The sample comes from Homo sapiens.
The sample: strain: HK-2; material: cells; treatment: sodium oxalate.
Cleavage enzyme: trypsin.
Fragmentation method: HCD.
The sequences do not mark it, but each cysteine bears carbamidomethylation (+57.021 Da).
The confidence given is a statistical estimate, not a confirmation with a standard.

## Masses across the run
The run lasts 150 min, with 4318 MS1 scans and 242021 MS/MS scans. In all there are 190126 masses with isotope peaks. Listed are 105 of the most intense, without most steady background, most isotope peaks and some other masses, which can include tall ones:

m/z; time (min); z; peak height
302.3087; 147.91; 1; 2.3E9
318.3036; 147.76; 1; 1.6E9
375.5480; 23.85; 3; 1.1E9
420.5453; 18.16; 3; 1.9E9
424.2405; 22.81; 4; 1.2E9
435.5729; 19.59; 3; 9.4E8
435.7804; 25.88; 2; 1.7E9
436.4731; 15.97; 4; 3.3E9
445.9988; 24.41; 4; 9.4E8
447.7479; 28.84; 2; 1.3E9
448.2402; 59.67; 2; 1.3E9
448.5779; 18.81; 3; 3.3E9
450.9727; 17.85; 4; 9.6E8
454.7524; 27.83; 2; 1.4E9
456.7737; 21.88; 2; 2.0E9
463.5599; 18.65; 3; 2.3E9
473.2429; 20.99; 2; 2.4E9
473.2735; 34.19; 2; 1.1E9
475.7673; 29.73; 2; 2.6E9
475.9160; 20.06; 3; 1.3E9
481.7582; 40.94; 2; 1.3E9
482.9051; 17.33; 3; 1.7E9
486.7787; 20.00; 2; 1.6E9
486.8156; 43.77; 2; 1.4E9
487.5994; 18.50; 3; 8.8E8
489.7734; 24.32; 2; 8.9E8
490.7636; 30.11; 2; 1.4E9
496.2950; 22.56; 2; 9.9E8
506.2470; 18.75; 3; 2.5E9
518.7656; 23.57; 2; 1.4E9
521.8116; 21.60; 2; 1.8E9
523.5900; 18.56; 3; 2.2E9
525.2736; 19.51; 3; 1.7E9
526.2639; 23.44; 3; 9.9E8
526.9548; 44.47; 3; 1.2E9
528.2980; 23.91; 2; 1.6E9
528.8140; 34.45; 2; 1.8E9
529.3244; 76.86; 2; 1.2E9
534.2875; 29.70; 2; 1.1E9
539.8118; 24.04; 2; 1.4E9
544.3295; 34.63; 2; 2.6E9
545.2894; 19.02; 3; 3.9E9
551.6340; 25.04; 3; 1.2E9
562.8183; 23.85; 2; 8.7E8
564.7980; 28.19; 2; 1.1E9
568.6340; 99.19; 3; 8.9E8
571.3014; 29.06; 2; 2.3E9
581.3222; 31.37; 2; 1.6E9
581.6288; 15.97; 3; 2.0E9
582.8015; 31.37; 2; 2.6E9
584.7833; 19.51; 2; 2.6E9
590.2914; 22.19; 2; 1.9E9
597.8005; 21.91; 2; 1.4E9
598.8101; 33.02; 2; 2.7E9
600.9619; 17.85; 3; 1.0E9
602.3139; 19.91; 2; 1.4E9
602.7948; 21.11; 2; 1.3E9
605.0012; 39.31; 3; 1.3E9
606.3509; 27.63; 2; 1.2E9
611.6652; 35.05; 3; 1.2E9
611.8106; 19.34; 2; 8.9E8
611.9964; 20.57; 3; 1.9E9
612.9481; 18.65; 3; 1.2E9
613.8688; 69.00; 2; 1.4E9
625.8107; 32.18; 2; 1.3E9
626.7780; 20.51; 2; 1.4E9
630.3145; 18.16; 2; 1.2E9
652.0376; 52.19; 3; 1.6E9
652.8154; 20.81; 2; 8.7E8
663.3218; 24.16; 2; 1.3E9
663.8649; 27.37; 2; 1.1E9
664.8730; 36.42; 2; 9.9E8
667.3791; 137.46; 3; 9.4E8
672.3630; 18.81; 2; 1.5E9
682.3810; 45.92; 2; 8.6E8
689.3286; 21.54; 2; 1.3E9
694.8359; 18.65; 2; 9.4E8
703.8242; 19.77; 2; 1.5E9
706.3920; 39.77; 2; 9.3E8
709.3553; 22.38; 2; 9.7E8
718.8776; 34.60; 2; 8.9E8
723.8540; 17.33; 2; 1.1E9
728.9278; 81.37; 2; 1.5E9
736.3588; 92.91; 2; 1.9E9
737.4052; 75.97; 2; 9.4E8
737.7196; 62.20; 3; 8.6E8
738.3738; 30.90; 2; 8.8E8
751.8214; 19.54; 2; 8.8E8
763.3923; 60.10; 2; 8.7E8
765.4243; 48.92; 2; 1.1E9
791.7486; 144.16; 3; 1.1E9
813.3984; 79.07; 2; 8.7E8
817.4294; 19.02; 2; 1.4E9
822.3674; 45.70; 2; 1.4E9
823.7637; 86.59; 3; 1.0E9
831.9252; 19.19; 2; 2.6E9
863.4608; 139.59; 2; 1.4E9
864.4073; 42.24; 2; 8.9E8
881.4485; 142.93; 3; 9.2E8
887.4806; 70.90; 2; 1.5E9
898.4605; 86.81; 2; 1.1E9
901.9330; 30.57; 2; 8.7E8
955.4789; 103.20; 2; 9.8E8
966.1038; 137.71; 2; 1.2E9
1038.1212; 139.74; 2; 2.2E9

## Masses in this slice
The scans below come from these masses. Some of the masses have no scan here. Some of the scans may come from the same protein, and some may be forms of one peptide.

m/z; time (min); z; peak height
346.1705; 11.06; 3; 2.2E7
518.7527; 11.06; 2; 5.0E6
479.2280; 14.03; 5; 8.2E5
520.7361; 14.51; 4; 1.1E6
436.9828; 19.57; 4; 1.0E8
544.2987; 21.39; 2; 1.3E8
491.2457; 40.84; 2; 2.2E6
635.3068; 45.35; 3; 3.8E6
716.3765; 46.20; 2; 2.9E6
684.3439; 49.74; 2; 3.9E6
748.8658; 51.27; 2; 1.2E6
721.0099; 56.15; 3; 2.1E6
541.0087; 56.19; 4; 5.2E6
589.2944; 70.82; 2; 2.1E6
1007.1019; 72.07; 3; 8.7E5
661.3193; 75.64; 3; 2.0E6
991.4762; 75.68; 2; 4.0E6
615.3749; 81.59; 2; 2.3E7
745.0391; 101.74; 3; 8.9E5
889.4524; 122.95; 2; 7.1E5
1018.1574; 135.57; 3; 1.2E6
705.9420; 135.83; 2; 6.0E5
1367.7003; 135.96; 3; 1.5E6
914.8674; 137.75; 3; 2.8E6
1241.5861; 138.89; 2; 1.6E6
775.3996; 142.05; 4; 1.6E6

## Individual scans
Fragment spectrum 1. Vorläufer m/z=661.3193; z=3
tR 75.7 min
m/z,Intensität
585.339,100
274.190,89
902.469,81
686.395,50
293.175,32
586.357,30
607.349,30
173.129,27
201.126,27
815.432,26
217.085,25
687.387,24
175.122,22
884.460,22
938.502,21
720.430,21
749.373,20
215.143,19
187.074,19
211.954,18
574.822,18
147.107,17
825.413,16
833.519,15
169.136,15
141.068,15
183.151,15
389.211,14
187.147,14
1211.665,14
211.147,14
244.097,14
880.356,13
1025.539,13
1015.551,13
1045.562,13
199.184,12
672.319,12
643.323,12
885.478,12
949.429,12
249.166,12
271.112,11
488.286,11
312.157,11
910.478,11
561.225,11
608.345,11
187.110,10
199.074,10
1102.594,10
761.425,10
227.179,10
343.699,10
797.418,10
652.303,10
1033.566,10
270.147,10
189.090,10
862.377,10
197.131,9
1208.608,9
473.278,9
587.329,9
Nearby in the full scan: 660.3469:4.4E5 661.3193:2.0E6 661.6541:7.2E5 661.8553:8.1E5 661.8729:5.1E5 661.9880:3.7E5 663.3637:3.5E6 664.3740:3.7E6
Peptide candidates:
* ADMDQFTASISETPVDVR (prob. 99%)
Source protein: Amyloid beta precursor like protein 2 (APLP2, Q06481)
Fragment assignments: y5 = 585.34 | y2 = 274.19 | y8 = 902.47 | y6 = 686.40 | y5^2 = 293.18 | internal SI-CO = 173.13 | internal SI = 201.13 | y7 = 815.43 | internal SE = 217.09 | y1 = 175.12 | y8-H2O = 884.46 | b2 = 187.07 | internal PV-CO = 169.14 | y3 = 389.21 | internal DQ = 244.10 | b8 = 880.36 | y9 = 1015.55 | y4 = 488.29 | internal PVD = 312.16 | internal SE-H2O = 199.07 | y10 = 1102.59 | y6^2 = 343.70 | y7-H2O = 797.42 | internal SE-CO = 189.09 | internal PV = 197.13

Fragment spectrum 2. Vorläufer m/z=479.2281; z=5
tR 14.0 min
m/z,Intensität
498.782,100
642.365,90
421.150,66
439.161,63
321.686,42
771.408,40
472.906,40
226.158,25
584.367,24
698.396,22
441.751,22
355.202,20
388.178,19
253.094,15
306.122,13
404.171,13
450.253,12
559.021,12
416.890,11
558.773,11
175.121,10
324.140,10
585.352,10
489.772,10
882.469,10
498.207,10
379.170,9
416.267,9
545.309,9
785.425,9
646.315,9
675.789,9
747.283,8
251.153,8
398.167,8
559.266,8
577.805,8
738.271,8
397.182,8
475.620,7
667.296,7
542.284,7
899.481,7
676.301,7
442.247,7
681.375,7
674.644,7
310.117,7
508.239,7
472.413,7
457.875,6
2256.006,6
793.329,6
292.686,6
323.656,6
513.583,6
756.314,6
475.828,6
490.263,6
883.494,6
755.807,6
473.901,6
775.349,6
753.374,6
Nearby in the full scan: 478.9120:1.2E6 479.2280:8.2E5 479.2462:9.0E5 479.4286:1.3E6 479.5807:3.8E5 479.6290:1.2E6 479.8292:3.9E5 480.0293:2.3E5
Peptide candidates:
* CPLHSCVSCHASNPSNPRPSK (prob. 90%)
Source protein: Histone-lysine N-methyltransferase NSD2 (NSD2, O96028)
Fragment assignments: y6 = 698.40 | y8^2 = 441.75 | y9-H2O^2 = 489.77 | y8 = 882.47 | y7 = 785.43 | b13-NH3^2 = 747.28 | y11^2 = 577.81 | precursor-H2O^5 = 475.62 | y10^2 = 542.28 | y6-NH3 = 681.38 | y18^3 = 674.64 | b4 = 508.24 | y5^2 = 292.69 | y14^3 = 513.58 | b13^2 iso1 = 756.31 | y9-NH3^2 = 490.26 | b13^2 = 755.81
Probably mixed in: EGHDPKEPEQLR/3 at m/z 478.91, with y1 = 175.12 | y3 = 416.27 | b4 = 439.16 | y4 = 545.31 | y5 = 642.37 | y6 = 771.41

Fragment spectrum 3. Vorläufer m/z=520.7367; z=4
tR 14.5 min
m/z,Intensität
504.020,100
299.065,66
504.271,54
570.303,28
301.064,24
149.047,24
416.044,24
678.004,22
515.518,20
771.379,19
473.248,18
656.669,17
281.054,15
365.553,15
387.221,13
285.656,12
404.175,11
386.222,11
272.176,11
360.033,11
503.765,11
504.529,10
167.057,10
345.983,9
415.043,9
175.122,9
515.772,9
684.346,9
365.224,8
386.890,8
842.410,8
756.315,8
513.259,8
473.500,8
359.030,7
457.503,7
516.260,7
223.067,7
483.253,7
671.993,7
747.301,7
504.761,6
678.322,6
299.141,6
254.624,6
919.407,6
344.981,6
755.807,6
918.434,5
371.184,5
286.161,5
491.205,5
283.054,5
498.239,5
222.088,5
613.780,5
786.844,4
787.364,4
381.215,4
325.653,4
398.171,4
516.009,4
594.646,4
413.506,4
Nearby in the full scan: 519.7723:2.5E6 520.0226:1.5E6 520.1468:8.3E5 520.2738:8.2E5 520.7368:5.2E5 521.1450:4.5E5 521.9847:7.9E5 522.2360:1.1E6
Compared with scan 2, this peptide measures about 312.19 Da lighter. Shared peaks include scan 2's b13^2. Moved by the same mass, divided by the ion's charge: that scan's y7 to 473.25 (y4 here), y8^2 to 285.66 (y5^2 here).
Peptide candidates:
* CPLHSCVSCHASNPSNPR (prob. 99%)
Source protein: Histone-lysine N-methyltransferase NSD2 (NSD2, O96028)
Fragment assignments: y5 = 570.30 | y7 = 771.38 | y4 = 473.25 | y5^2 = 285.66 | y3 = 386.22 | y2 = 272.18 | y1 = 175.12 | y6 = 684.35 | y8 = 842.41 | b13^2 iso1 = 756.32 | b13-NH3^2 = 747.30 | b4^2 = 254.62 | b13^2 = 755.81 | b3 = 371.18 | y11^2 = 613.78 | y14^2 = 786.84 | b10^3 = 413.51

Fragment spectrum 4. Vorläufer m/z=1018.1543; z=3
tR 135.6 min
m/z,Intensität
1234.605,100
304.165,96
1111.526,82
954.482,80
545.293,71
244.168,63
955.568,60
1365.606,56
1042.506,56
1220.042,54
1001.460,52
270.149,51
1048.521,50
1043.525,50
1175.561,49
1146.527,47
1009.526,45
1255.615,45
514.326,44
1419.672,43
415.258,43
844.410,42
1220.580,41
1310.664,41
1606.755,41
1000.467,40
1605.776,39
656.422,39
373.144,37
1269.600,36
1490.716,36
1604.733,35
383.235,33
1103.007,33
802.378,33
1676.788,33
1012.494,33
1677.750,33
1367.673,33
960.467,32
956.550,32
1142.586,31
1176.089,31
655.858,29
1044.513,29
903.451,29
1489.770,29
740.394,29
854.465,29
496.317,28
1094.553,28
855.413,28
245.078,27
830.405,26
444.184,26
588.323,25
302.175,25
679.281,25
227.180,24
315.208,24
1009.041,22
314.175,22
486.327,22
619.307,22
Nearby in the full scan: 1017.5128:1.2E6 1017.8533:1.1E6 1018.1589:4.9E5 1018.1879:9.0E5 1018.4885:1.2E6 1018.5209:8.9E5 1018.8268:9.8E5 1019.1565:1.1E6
Peptide candidates:
* DEQAQMKPIFSFAGHMGEGFALDWSPR (prob. 90%)
Source protein: Glutamate-rich WD repeat-containing protein 1 (GRWD1, Q9BQ67)
Fragment assignments: y11 = 1234.61 | y20^2 = 1111.53 | y4 = 545.29 | y12 = 1365.61 | y9 = 1048.52 | y21^2 = 1175.56 | b15^2 = 844.41 | y20-NH3^2 = 1103.01 | b2 = 245.08

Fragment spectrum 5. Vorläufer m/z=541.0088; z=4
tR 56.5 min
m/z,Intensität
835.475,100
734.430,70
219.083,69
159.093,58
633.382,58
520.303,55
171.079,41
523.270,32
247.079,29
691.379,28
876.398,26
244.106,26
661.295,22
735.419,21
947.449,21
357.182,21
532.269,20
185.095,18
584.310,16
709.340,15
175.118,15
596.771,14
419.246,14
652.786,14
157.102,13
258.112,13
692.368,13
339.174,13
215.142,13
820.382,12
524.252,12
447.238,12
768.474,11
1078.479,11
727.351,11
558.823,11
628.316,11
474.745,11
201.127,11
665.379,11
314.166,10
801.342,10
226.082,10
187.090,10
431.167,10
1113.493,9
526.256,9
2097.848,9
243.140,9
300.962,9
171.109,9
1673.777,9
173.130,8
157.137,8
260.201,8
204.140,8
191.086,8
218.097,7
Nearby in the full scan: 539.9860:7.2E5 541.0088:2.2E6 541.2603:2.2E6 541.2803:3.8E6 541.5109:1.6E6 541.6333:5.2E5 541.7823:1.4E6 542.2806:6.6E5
Peptide candidates:
* QEVPSWLENMAYEHHYK (prob. 99%)
Source protein: ATP-dependent RNA helicase DDX3X (DDX3X, O00571) (or a close relative)
Fragment assignments: immonium W = 159.09 | y6 = 876.40 | y10^2 = 661.30 | y7 = 947.45 | b3 = 357.18 | y4 = 584.31 | b6-H2O = 709.34 | y9^2 = 596.77 | y10-NH3^2 = 652.79 | b2 = 258.11 | b3-H2O = 339.17 | y3 = 447.24 | y8 = 1078.48 | b6 = 727.35

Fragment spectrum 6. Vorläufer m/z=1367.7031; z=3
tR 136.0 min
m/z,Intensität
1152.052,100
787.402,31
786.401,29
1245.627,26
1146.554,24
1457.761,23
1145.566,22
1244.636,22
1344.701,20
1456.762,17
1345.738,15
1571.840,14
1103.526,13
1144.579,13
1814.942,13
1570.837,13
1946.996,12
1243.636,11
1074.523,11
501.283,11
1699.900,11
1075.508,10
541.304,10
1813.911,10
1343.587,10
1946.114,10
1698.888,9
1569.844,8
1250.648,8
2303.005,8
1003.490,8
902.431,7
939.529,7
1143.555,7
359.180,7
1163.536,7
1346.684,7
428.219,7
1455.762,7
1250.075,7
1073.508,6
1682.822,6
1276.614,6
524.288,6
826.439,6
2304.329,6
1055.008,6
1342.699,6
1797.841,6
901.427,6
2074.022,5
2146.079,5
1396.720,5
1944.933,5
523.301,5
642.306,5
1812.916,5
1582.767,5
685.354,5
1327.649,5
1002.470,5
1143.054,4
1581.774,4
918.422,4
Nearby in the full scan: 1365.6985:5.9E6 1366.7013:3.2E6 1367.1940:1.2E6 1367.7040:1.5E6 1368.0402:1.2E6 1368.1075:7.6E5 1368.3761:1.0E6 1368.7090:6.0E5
Peptide candidates:
* EALNIIGDISTSTVSTPVPPPVDDTWLQSASSHSPTPQR (prob. 90%)
Source protein: Dynamin-2 (DNM2, P50570)
Fragment assignments: y21^2 = 1152.05 | y20^2 = 1103.53 | y4 = 501.28 | b17 = 1699.90 | b5 = 541.30 | b9 = 939.53 | y21-NH3^2 = 1143.56 | b4 = 428.22 | y15 = 1682.82 | b8 = 826.44 | y19^2 = 1055.01 | y16 = 1797.84 | b14-H2O = 1396.72 | y14 iso1 = 1582.77 | y6 = 685.35 | y21-H2O^2 = 1143.05 | y14 = 1581.77

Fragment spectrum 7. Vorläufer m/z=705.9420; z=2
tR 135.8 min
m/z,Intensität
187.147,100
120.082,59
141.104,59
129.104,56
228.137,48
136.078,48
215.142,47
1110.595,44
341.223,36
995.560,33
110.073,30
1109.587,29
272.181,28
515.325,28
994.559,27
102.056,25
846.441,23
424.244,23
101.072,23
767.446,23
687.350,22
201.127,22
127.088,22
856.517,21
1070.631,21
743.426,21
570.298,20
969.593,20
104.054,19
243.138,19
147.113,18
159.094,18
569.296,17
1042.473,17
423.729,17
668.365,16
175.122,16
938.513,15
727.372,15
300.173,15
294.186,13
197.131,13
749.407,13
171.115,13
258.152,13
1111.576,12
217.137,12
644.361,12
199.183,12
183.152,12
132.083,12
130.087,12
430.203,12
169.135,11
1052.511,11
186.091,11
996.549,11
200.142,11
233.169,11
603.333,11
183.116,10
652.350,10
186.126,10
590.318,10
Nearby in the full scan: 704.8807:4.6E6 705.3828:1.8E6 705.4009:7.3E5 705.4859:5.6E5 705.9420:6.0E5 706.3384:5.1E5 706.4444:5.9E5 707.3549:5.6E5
Peptide candidates:
* LNLTLIDLPGITK (prob. 99%)
Source protein: Dynamin-2 (DNM2, P50570) (or a close relative)
Fragment assignments: y1-H2O = 129.10 | b2 = 228.14 | b3 = 341.22 | y5 = 515.33 | y8 = 856.52 | y10 = 1070.63 | y7 = 743.43 | y9 = 969.59 | y1 = 147.11 | y1-NH3 = 130.09 | a2 = 200.14

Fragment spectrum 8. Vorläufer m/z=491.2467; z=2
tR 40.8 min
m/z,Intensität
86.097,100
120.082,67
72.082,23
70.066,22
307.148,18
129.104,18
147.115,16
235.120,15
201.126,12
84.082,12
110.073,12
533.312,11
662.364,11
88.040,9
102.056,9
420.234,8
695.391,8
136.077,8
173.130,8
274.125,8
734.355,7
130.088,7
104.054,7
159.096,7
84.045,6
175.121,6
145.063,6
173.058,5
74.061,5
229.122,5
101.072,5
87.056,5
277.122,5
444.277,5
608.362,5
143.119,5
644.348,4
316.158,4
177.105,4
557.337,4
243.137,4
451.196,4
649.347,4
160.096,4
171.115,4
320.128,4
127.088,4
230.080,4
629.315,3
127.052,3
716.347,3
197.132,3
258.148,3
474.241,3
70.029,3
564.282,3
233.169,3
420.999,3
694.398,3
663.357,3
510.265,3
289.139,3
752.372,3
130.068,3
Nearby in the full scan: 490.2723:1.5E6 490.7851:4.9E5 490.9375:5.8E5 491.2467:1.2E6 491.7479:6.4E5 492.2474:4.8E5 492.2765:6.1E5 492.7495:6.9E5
Peptide candidates:
* DGFEIICK (prob. 99%)
Source protein: Lysine-specific demethylase 3B (KDM3B, Q7LBC6)
Fragment assignments: immonium L/I = 86.10 | immonium F = 120.08 | y2 = 307.15 | y1-H2O = 129.10 | y1 = 147.12 | immonium K-NH3 = 84.08 | y5 = 662.36 | a1 = 88.04 | immonium E = 102.06 | y3 = 420.23 | internal IC = 274.13 | y1-NH3 = 130.09 | immonium E-H2O = 84.05 | a2 = 145.06 | b2 = 173.06 | internal FE = 277.12 | y5-H2O = 644.35 | internal EI = 243.14 | b3 = 320.13 | y2-H2O = 289.14

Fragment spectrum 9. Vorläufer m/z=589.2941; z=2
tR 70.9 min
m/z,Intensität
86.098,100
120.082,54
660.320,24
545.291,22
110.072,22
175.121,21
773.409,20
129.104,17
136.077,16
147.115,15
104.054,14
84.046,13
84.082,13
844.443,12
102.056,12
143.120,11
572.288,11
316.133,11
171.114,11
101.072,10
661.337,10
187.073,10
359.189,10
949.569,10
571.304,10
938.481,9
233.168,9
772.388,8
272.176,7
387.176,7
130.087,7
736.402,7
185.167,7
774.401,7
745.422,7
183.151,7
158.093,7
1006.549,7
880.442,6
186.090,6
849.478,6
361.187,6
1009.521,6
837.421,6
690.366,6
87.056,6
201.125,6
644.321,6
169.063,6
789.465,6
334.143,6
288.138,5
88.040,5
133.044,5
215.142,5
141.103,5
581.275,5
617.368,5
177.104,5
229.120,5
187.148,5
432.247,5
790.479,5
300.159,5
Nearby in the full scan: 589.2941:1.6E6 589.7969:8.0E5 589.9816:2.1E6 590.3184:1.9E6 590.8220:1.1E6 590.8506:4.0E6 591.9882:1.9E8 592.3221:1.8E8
Peptide candidates:
* EGFALDWSPR (prob. 99%)
Source protein: Glutamate-rich WD repeat-containing protein 1 (GRWD1, Q9BQ67)
Fragment assignments: immonium L/I = 86.10 | immonium F = 120.08 | y5 = 660.32 | y4 = 545.29 | y1 = 175.12 | y6 = 773.41 | immonium E-H2O = 84.05 | y7 = 844.44 | a1 = 102.06 | b3-H2O = 316.13 | b2 = 187.07 | y2 = 272.18 | b4-H2O = 387.18 | y1-NH3 = 158.09 | internal LD-CO = 201.13 | b2-H2O = 169.06 | b3 = 334.14 | immonium D = 88.04 | internal LD = 229.12 | internal ALD = 300.16

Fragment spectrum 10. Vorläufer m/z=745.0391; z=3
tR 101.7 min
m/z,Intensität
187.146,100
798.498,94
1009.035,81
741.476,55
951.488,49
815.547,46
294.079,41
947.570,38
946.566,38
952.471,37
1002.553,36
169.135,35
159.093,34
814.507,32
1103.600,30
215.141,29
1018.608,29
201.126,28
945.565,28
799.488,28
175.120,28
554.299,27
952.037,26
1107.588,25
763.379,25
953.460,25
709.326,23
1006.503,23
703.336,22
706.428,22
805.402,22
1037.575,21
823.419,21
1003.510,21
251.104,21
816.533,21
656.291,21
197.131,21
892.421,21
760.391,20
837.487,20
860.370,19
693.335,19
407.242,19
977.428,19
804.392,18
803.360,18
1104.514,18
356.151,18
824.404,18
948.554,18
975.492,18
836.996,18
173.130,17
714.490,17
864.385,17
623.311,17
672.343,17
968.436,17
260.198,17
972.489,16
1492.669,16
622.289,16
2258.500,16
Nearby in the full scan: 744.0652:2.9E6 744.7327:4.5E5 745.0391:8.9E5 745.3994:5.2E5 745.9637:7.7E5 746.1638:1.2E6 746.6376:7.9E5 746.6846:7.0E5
Peptide candidates:
* EHQNFFGMDESLGPVAVSLR (prob. 90%)
Source protein: Signal-induced proliferation-associated protein 1 (SIPA1, Q96FS4)
Fragment assignments: y8 = 798.50 | y7 = 741.48 | y1 = 175.12 | b5 = 656.29 | b6 = 803.36 | y18-NH3^2 = 975.49

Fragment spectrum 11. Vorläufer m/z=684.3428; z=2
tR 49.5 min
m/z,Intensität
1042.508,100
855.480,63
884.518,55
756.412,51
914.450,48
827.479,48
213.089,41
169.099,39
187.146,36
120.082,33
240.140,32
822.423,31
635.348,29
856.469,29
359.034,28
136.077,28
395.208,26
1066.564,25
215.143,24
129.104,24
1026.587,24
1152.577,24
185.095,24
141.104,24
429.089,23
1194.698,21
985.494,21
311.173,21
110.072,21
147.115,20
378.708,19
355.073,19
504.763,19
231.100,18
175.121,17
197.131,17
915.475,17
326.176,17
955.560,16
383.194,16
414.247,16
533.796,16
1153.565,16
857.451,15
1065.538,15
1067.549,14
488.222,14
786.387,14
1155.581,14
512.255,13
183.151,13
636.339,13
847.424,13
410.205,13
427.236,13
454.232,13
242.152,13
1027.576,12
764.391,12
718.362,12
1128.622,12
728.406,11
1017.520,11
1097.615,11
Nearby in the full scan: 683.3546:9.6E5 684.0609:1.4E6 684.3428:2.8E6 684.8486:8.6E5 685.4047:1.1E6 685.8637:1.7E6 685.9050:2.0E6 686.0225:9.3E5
Peptide candidates:
* DPIGAGALYDYGR (prob. 99%)
Source protein: NADH-ubiquinone oxidoreductase chain 6 (MT-ND6, P03923)
Fragment assignments: y10 = 1042.51 | y8 = 914.45 | b2 = 213.09 | immonium Y = 136.08 | y3 = 395.21 | a2 = 185.10 | y9 = 985.49 | y1 = 175.12 | b3 = 326.18 | b4 = 383.19 | y6 = 786.39 | y11 = 1155.58 | b5 = 454.23 | internal IGA = 242.15

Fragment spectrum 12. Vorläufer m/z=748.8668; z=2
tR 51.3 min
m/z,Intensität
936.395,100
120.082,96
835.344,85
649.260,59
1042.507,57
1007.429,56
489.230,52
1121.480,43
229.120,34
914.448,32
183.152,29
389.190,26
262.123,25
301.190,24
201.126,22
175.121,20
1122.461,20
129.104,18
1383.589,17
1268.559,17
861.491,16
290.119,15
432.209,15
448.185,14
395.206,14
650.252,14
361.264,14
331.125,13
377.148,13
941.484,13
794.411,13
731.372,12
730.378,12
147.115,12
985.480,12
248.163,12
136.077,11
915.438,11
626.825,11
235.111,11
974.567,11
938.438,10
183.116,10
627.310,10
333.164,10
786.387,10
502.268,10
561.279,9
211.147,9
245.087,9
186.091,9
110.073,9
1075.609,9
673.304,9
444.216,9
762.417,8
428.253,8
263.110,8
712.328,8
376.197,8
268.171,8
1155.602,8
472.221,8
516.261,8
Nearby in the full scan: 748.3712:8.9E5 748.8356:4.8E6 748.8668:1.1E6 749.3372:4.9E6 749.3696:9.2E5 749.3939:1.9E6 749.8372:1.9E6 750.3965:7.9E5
Compared with scan 11, this peptide measures about 129.05 Da heavier. Recurring here: that scan's y1, y3, y6, y8, y9, y10 and y11.
Peptide candidates:
* EDPIGAGALYDYGR (prob. 90%)
Source protein: NADH-ubiquinone oxidoreductase chain 6 (MT-ND6, P03923)
Fragment assignments: y10 = 1042.51 | y8 = 914.45 | y1 = 175.12 | y3 = 395.21 | y9 = 985.48 | immonium Y = 136.08 | y12^2 = 626.83 | y6 = 786.39 | y5 = 673.30 | y11 = 1155.60

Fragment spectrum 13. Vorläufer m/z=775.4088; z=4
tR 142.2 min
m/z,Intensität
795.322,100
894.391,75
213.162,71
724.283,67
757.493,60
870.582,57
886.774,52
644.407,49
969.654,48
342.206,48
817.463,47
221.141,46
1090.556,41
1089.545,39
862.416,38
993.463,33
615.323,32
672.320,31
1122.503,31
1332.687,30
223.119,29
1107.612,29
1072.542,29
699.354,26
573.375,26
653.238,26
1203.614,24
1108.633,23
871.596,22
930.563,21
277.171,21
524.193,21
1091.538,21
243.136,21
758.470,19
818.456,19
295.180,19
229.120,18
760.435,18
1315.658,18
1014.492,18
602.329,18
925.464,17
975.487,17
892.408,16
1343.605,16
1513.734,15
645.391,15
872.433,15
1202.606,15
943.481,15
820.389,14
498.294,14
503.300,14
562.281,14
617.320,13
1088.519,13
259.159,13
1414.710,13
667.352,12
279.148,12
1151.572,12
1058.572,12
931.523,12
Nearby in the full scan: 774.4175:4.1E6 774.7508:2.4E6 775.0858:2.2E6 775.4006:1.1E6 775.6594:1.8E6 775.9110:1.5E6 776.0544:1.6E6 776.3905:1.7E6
Peptide candidates:
* LVEVPMELCHFVSLEILNLYHNCIR (prob. 90%)
Source protein: Leucine-rich repeat and calponin homology domain-containing protein 1 (LRCH1, Q9Y2L9)
Fragment assignments: b2 = 213.16 | y21^3 = 886.77 | b3 = 342.21 | y8 iso1 = 1090.56 | y8 = 1089.55 | y6 = 862.42 | y5 = 699.35 | y7 = 975.49 | y9 = 1202.61 | y4 = 562.28
Probably mixed in: VLCELADLQDKEVGDGTTSVVIIAAELLK/4 at m/z 775.68, with b5 = 615.32 | y6 = 644.41 | y7 = 757.49 | b12 = 1414.71

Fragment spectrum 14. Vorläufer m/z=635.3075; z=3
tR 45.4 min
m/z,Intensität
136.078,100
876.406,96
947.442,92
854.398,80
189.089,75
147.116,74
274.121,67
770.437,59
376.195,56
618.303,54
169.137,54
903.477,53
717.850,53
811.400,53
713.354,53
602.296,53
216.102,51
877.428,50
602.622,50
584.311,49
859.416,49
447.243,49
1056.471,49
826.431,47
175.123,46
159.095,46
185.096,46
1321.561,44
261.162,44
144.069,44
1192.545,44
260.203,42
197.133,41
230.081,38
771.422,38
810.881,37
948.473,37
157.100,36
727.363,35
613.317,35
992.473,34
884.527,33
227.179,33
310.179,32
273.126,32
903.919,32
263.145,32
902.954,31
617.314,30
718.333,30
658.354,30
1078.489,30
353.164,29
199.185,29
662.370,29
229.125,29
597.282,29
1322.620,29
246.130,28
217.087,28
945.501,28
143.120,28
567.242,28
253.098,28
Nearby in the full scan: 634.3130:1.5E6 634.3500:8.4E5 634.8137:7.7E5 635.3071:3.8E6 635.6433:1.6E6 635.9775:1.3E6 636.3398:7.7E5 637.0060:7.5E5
Against scan 5, this peptide measures about 257.11 Da lighter. Recurring here: scan 5's y3, y4, y6, y7 and y8.
Peptide candidates:
* VPSWLENMAYEHHYK (prob. 99%)
Source protein: ATP-dependent RNA helicase DDX3X (DDX3X, O00571) (or a close relative)
Fragment assignments: immonium Y = 136.08 | y6 = 876.41 | y7 = 947.44 | y13^2 = 854.40 | y1 = 147.12 | a2 = 169.14 | y5 = 713.35 | y4 = 584.31 | y3 = 447.24 | b7 = 826.43 | immonium W = 159.10 | y10 = 1321.56 | y9 = 1192.55 | b2 = 197.13 | y12^2 = 810.88 | y2 = 310.18 | y8 = 1078.49

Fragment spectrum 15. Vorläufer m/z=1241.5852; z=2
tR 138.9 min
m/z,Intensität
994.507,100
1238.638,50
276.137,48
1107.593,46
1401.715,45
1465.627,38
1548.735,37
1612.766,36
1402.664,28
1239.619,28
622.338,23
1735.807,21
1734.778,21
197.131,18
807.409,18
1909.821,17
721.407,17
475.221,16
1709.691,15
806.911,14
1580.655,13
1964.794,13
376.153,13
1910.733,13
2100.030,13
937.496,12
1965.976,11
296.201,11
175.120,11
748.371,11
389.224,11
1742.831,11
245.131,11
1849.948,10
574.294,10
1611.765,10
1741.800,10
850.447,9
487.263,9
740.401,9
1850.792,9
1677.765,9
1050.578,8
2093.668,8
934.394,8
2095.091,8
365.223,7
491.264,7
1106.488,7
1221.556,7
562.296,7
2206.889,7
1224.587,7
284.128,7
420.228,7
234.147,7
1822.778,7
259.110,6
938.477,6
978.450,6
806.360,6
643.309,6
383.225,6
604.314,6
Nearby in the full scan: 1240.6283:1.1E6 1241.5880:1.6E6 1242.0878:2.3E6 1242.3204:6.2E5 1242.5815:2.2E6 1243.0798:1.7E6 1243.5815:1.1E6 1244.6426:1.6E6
Peptide candidates:
* FQLEDDGEFYMIGSEVGNYLR (prob. 99%)
Source protein: SWI/SNF-related matrix-associated actin-dependent regulator of chromatin subfamily B member 1 (SMARCB1, Q12824)
Fragment assignments: y9 = 994.51 | y11 = 1238.64 | b2 = 276.14 | y10 = 1107.59 | y12 = 1401.72 | y5 = 622.34 | y6 = 721.41 | y8 = 937.50 | y1 = 175.12 | b3 = 389.22 | y7 = 850.45 | b8 = 934.39 | b2-NH3 = 259.11

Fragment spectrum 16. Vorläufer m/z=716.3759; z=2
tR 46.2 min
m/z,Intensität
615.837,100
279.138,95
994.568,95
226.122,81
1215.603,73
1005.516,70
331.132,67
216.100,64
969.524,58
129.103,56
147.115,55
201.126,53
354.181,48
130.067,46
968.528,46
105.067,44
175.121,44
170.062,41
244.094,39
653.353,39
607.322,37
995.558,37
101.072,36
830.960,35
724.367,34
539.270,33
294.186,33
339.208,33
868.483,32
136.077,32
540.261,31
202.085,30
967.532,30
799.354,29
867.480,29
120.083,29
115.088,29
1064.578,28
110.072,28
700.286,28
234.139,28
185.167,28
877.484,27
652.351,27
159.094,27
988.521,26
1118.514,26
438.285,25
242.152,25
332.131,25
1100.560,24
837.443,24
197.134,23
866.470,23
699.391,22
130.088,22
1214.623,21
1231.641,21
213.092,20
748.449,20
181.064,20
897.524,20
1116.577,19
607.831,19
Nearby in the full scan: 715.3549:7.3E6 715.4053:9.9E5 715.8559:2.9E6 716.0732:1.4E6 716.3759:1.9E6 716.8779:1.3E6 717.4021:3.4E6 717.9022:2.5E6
Peptide candidates:
* SNPQQEVQNIFK (prob. 99%)
Source protein: AP-2 complex subunit alpha-2 (AP2A2, O94973)
Fragment assignments: y10^2 = 615.84 | y1-H2O = 129.10 | y1 = 147.12 | y10-NH3^2 = 607.32 | immonium Q = 101.07 | y2 = 294.19 | b2 = 202.09 | immonium F = 120.08 | y7 = 877.48 | y8-NH3 = 988.52 | y1-NH3 = 130.09 | y6 = 748.45 | y9-NH3 = 1116.58

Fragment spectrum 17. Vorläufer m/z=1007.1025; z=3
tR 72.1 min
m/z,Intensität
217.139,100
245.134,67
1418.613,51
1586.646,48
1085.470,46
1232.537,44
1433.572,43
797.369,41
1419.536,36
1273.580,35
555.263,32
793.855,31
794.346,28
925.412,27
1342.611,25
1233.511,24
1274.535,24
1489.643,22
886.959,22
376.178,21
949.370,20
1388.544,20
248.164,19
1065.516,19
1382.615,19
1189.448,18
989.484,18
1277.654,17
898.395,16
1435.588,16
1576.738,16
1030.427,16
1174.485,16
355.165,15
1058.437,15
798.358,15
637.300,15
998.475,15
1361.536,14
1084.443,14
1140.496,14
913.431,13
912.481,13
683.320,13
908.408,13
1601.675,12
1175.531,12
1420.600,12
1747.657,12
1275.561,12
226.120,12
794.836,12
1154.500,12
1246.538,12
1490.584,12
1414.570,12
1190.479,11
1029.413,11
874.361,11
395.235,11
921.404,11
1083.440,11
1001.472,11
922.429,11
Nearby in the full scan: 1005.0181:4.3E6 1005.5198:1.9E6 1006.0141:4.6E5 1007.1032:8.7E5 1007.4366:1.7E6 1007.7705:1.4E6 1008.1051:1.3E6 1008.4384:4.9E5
Peptide candidates:
* MLMFECHPQVCPAGEFCQNQCFTK (prob. 99%)
Source protein: Histone-lysine N-methyltransferase NSD2 (NSD2, O96028)
Fragment assignments: a2 = 217.14 | b2 = 245.13 | y11 = 1418.61 | y13 = 1586.65 | y8 = 1085.47 | y9 = 1232.54 | b11 = 1433.57 | y6 = 797.37 | b10 = 1273.58 | y4 = 555.26 | y13^2 = 793.86 | y7 = 925.41 | y12 = 1489.64 | b3 = 376.18 | b7 = 949.37 | y2 = 248.16 | y23-H2O^2 = 1435.59 | b9 = 1174.49 | internal PAGE = 355.17 | y10 = 1361.54 | y5 = 683.32 | y7-NH3 = 908.41 | b13 = 1601.68 | internal PQ = 226.12 | y3 = 395.24

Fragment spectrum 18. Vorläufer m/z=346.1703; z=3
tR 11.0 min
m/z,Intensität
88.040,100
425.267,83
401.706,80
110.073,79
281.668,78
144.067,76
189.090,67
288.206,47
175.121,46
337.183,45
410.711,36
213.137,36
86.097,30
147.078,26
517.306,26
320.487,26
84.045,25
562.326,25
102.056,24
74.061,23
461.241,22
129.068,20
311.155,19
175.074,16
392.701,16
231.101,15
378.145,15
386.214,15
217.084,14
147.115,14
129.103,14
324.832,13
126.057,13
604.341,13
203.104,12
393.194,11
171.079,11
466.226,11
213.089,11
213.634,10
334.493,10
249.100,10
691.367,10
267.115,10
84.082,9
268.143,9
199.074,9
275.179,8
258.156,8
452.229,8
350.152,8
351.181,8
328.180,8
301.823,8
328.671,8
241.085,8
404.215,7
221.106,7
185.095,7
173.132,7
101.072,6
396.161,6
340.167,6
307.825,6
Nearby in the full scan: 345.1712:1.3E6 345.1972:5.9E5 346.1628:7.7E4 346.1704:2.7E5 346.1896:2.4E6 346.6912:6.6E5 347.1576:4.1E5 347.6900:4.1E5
Peptide candidates:
* TEDSSLQEK (prob. 90%)
Source protein: [F-actin]-monooxygenase MICAL3 (MICAL3, Q7RTP6)
Fragment assignments: immonium D = 88.04 | y6-H2O^2 = 337.18 | immonium L/I = 86.10 | y4 = 517.31 | immonium E-H2O = 84.05 | immonium E = 102.06 | y1^2 = 74.06 | b2 = 231.10 | y1 = 147.12 | y1-H2O = 129.10 | y5 = 604.34 | a2 = 203.10 | b2-H2O = 213.09 | y6 = 691.37 | immonium K-NH3 = 84.08 | y3 = 404.22 | immonium Q = 101.07 | precursor-H2O^3 = 340.17

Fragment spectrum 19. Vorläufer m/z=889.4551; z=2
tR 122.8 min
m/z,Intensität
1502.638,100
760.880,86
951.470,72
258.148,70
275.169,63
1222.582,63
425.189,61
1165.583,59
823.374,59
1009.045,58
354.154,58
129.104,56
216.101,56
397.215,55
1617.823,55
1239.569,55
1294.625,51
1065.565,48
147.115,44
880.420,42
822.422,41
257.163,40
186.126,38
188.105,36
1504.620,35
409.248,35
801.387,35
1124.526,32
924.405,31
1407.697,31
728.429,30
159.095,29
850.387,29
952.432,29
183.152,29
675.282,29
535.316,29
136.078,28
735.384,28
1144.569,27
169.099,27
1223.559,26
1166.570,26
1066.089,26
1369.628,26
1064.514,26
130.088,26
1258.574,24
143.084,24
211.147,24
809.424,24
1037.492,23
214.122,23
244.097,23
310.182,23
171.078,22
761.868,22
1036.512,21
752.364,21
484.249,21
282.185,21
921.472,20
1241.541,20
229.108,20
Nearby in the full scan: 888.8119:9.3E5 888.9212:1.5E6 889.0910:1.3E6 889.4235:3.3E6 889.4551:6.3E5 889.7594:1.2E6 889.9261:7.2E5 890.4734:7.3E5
Peptide candidates:
* CPLLETLTDAEMEKK (prob. 99%)
Source protein: SWI/SNF-related matrix-associated actin-dependent regulator of chromatin subfamily B member 1 (SMARCB1, Q12824)
Fragment assignments: y10 = 1165.58 | y1-H2O = 129.10 | y14 = 1617.82 | y11 = 1294.63 | y1 = 147.12 | precursor-H2O^2 = 880.42 | y12 = 1407.70 | y7 = 850.39 | y6 = 735.38 | y9 = 1064.51 | y1-NH3 = 130.09 | y14^2 = 809.42

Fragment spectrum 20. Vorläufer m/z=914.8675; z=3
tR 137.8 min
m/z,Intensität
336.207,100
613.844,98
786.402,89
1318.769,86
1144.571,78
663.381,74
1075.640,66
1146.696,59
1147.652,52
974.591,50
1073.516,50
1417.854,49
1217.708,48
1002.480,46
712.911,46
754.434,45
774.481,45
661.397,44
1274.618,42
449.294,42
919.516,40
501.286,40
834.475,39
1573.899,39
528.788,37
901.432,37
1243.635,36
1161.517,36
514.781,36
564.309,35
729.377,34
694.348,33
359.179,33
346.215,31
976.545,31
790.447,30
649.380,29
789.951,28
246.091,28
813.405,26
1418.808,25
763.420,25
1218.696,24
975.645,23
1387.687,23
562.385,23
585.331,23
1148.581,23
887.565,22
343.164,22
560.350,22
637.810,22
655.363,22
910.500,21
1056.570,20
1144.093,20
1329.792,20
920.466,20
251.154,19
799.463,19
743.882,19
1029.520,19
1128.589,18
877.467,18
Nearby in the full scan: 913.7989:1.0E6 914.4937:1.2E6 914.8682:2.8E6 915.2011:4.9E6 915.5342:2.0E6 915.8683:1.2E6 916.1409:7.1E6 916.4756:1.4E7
Peptide candidates:
* VVHLLNDQHLGVVTAATSLITTLAQK (prob. 99%)
Source protein: AP-2 complex subunit alpha-2 (AP2A2, O94973)
Fragment assignments: b3 = 336.21 | b11^2 = 613.84 | y13 = 1318.77 | b12^2 = 663.38 | y10 = 1075.64 | y11 = 1146.70 | y22^2 = 1147.65 | y9 = 974.59 | y14 = 1417.85 | y12 = 1217.71 | b13^2 = 712.91 | b14-H2O^2 = 754.43 | y7 = 774.48 | y6 = 661.40 | b4 = 449.29 | b8 = 919.52 | b16^2 = 834.48 | y16 = 1573.90 | b9^2 = 528.79 | y3 = 346.22 | b19-NH3^2 = 976.55 | b15-NH3^2 = 790.45 | b15-H2O^2 = 789.95 | b14^2 = 763.42 | b5 = 562.39 | b10^2 = 585.33 | y8 = 887.57 | internal LND = 343.16 | y5 = 560.35 | b9 = 1056.57 | internal HL = 251.15

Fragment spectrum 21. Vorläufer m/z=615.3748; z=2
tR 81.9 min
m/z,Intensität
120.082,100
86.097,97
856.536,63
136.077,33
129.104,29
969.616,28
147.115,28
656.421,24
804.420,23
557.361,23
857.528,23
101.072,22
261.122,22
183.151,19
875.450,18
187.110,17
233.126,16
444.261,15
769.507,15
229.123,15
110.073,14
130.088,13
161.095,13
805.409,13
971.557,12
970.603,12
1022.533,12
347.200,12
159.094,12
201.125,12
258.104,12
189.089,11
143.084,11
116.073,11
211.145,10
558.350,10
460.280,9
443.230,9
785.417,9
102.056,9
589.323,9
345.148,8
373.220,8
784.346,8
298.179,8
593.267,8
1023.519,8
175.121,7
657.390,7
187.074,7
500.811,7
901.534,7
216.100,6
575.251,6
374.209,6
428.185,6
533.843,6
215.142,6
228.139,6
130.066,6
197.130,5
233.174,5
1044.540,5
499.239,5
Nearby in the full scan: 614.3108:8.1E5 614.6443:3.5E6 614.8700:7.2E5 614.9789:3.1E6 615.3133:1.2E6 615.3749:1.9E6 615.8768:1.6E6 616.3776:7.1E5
Peptide candidates:
* YPISLVLAPTR (prob. 99%)
Source protein: ATP-dependent RNA helicase DDX3X (DDX3X, O00571) (or a close relative)
Fragment assignments: immonium L/I = 86.10 | y8 = 856.54 | immonium Y = 136.08 | y9 = 969.62 | y6 = 656.42 | b8 = 857.53 | b2 = 261.12 | a2 = 233.13 | y4 = 444.26 | y7 = 769.51 | b4-H2O = 443.23 | y3 = 373.22 | internal PIS = 298.18 | y1 = 175.12 | b3 = 374.21 | y10^2 = 533.84

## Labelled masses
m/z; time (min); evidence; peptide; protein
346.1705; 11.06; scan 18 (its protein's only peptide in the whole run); TEDSSLQEK; MICAL3 (rests on one peptide)
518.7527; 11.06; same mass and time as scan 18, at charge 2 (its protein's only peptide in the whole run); TEDSSLQEK; MICAL3 (rests on one peptide)
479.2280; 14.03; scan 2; CPLHSCVSCHASNPSNPRPSK; NSD2
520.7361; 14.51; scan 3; CPLHSCVSCHASNPSNPR; NSD2
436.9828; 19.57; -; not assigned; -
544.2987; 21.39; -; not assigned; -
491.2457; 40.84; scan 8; DGFEIICK; KDM3B
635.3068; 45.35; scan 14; VPSWLENMAYEHHYK; DDX3X (or a close relative)
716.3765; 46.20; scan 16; SNPQQEVQNIFK; AP2A2
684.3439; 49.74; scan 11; DPIGAGALYDYGR; MT-ND6
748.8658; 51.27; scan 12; EDPIGAGALYDYGR; MT-ND6
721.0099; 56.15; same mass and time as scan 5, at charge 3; QEVPSWLENMAYEHHYK; DDX3X (or a close relative)
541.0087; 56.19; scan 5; QEVPSWLENMAYEHHYK; DDX3X (or a close relative)
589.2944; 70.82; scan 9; EGFALDWSPR; GRWD1
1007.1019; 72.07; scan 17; MLMFECHPQVCPAGEFCQNQCFTK; NSD2
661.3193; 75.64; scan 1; ADMDQFTASISETPVDVR; APLP2
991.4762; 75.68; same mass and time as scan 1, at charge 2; ADMDQFTASISETPVDVR; APLP2
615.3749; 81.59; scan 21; YPISLVLAPTR; DDX3X (or a close relative)
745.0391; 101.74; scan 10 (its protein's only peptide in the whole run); EHQNFFGMDESLGPVAVSLR; SIPA1 (rests on one peptide)
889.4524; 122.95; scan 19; CPLLETLTDAEMEKK; SMARCB1
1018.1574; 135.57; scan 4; DEQAQMKPIFSFAGHMGEGFALDWSPR; GRWD1
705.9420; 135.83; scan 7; LNLTLIDLPGITK; DNM2 (or a close relative)
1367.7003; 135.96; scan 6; EALNIIGDISTSTVSTPVPPPVDDTWLQSASSHSPTPQR; DNM2
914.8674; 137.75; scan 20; VVHLLNDQHLGVVTAATSLITTLAQK; AP2A2
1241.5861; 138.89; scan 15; FQLEDDGEFYMIGSEVGNYLR; SMARCB1
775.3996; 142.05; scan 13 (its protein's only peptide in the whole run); LVEVPMELCHFVSLEILNLYHNCIR; LRCH1 (rests on one peptide)

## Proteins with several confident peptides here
- Scans 2, 3 and 17: 3 peptides of Histone-lysine N-methyltransferase NSD2 (NSD2, O96028). These scans cover residues 759-779 and 1036-1059 of its 1365 residues.
- Scans 4 and 9: 2 peptides of Glutamate-rich WD repeat-containing protein 1 (GRWD1, Q9BQ67). These scans cover residues 199-225 of its 446 residues.
- Scans 5, 14 and 21: 3 peptides of ATP-dependent RNA helicase DDX3X (DDX3X, O00571). These scans cover residues 266-276 and 565-581 of its 662 residues. Each could also come from a close relative.
- Scans 6 and 7: 2 peptides of Dynamin-2 (DNM2, P50570). These scans cover residues 130-142 and 731-769 of its 870 residues. 1 of the peptides could also come from a close relative.
- Scans 11 and 12: 2 peptides of NADH-ubiquinone oxidoreductase chain 6 (MT-ND6, P03923). These scans cover residues 137-150 of its 174 residues.
- Scans 15 and 19: 2 peptides of SWI/SNF-related matrix-associated actin-dependent regulator of chromatin subfamily B member 1 (SMARCB1, Q12824). These scans cover residues 17-37 and 350-364 of its 385 residues.
- Scans 16 and 20: 2 peptides of AP-2 complex subunit alpha-2 (AP2A2, O94973). These scans cover residues 192-217 and 845-856 of its 939 residues.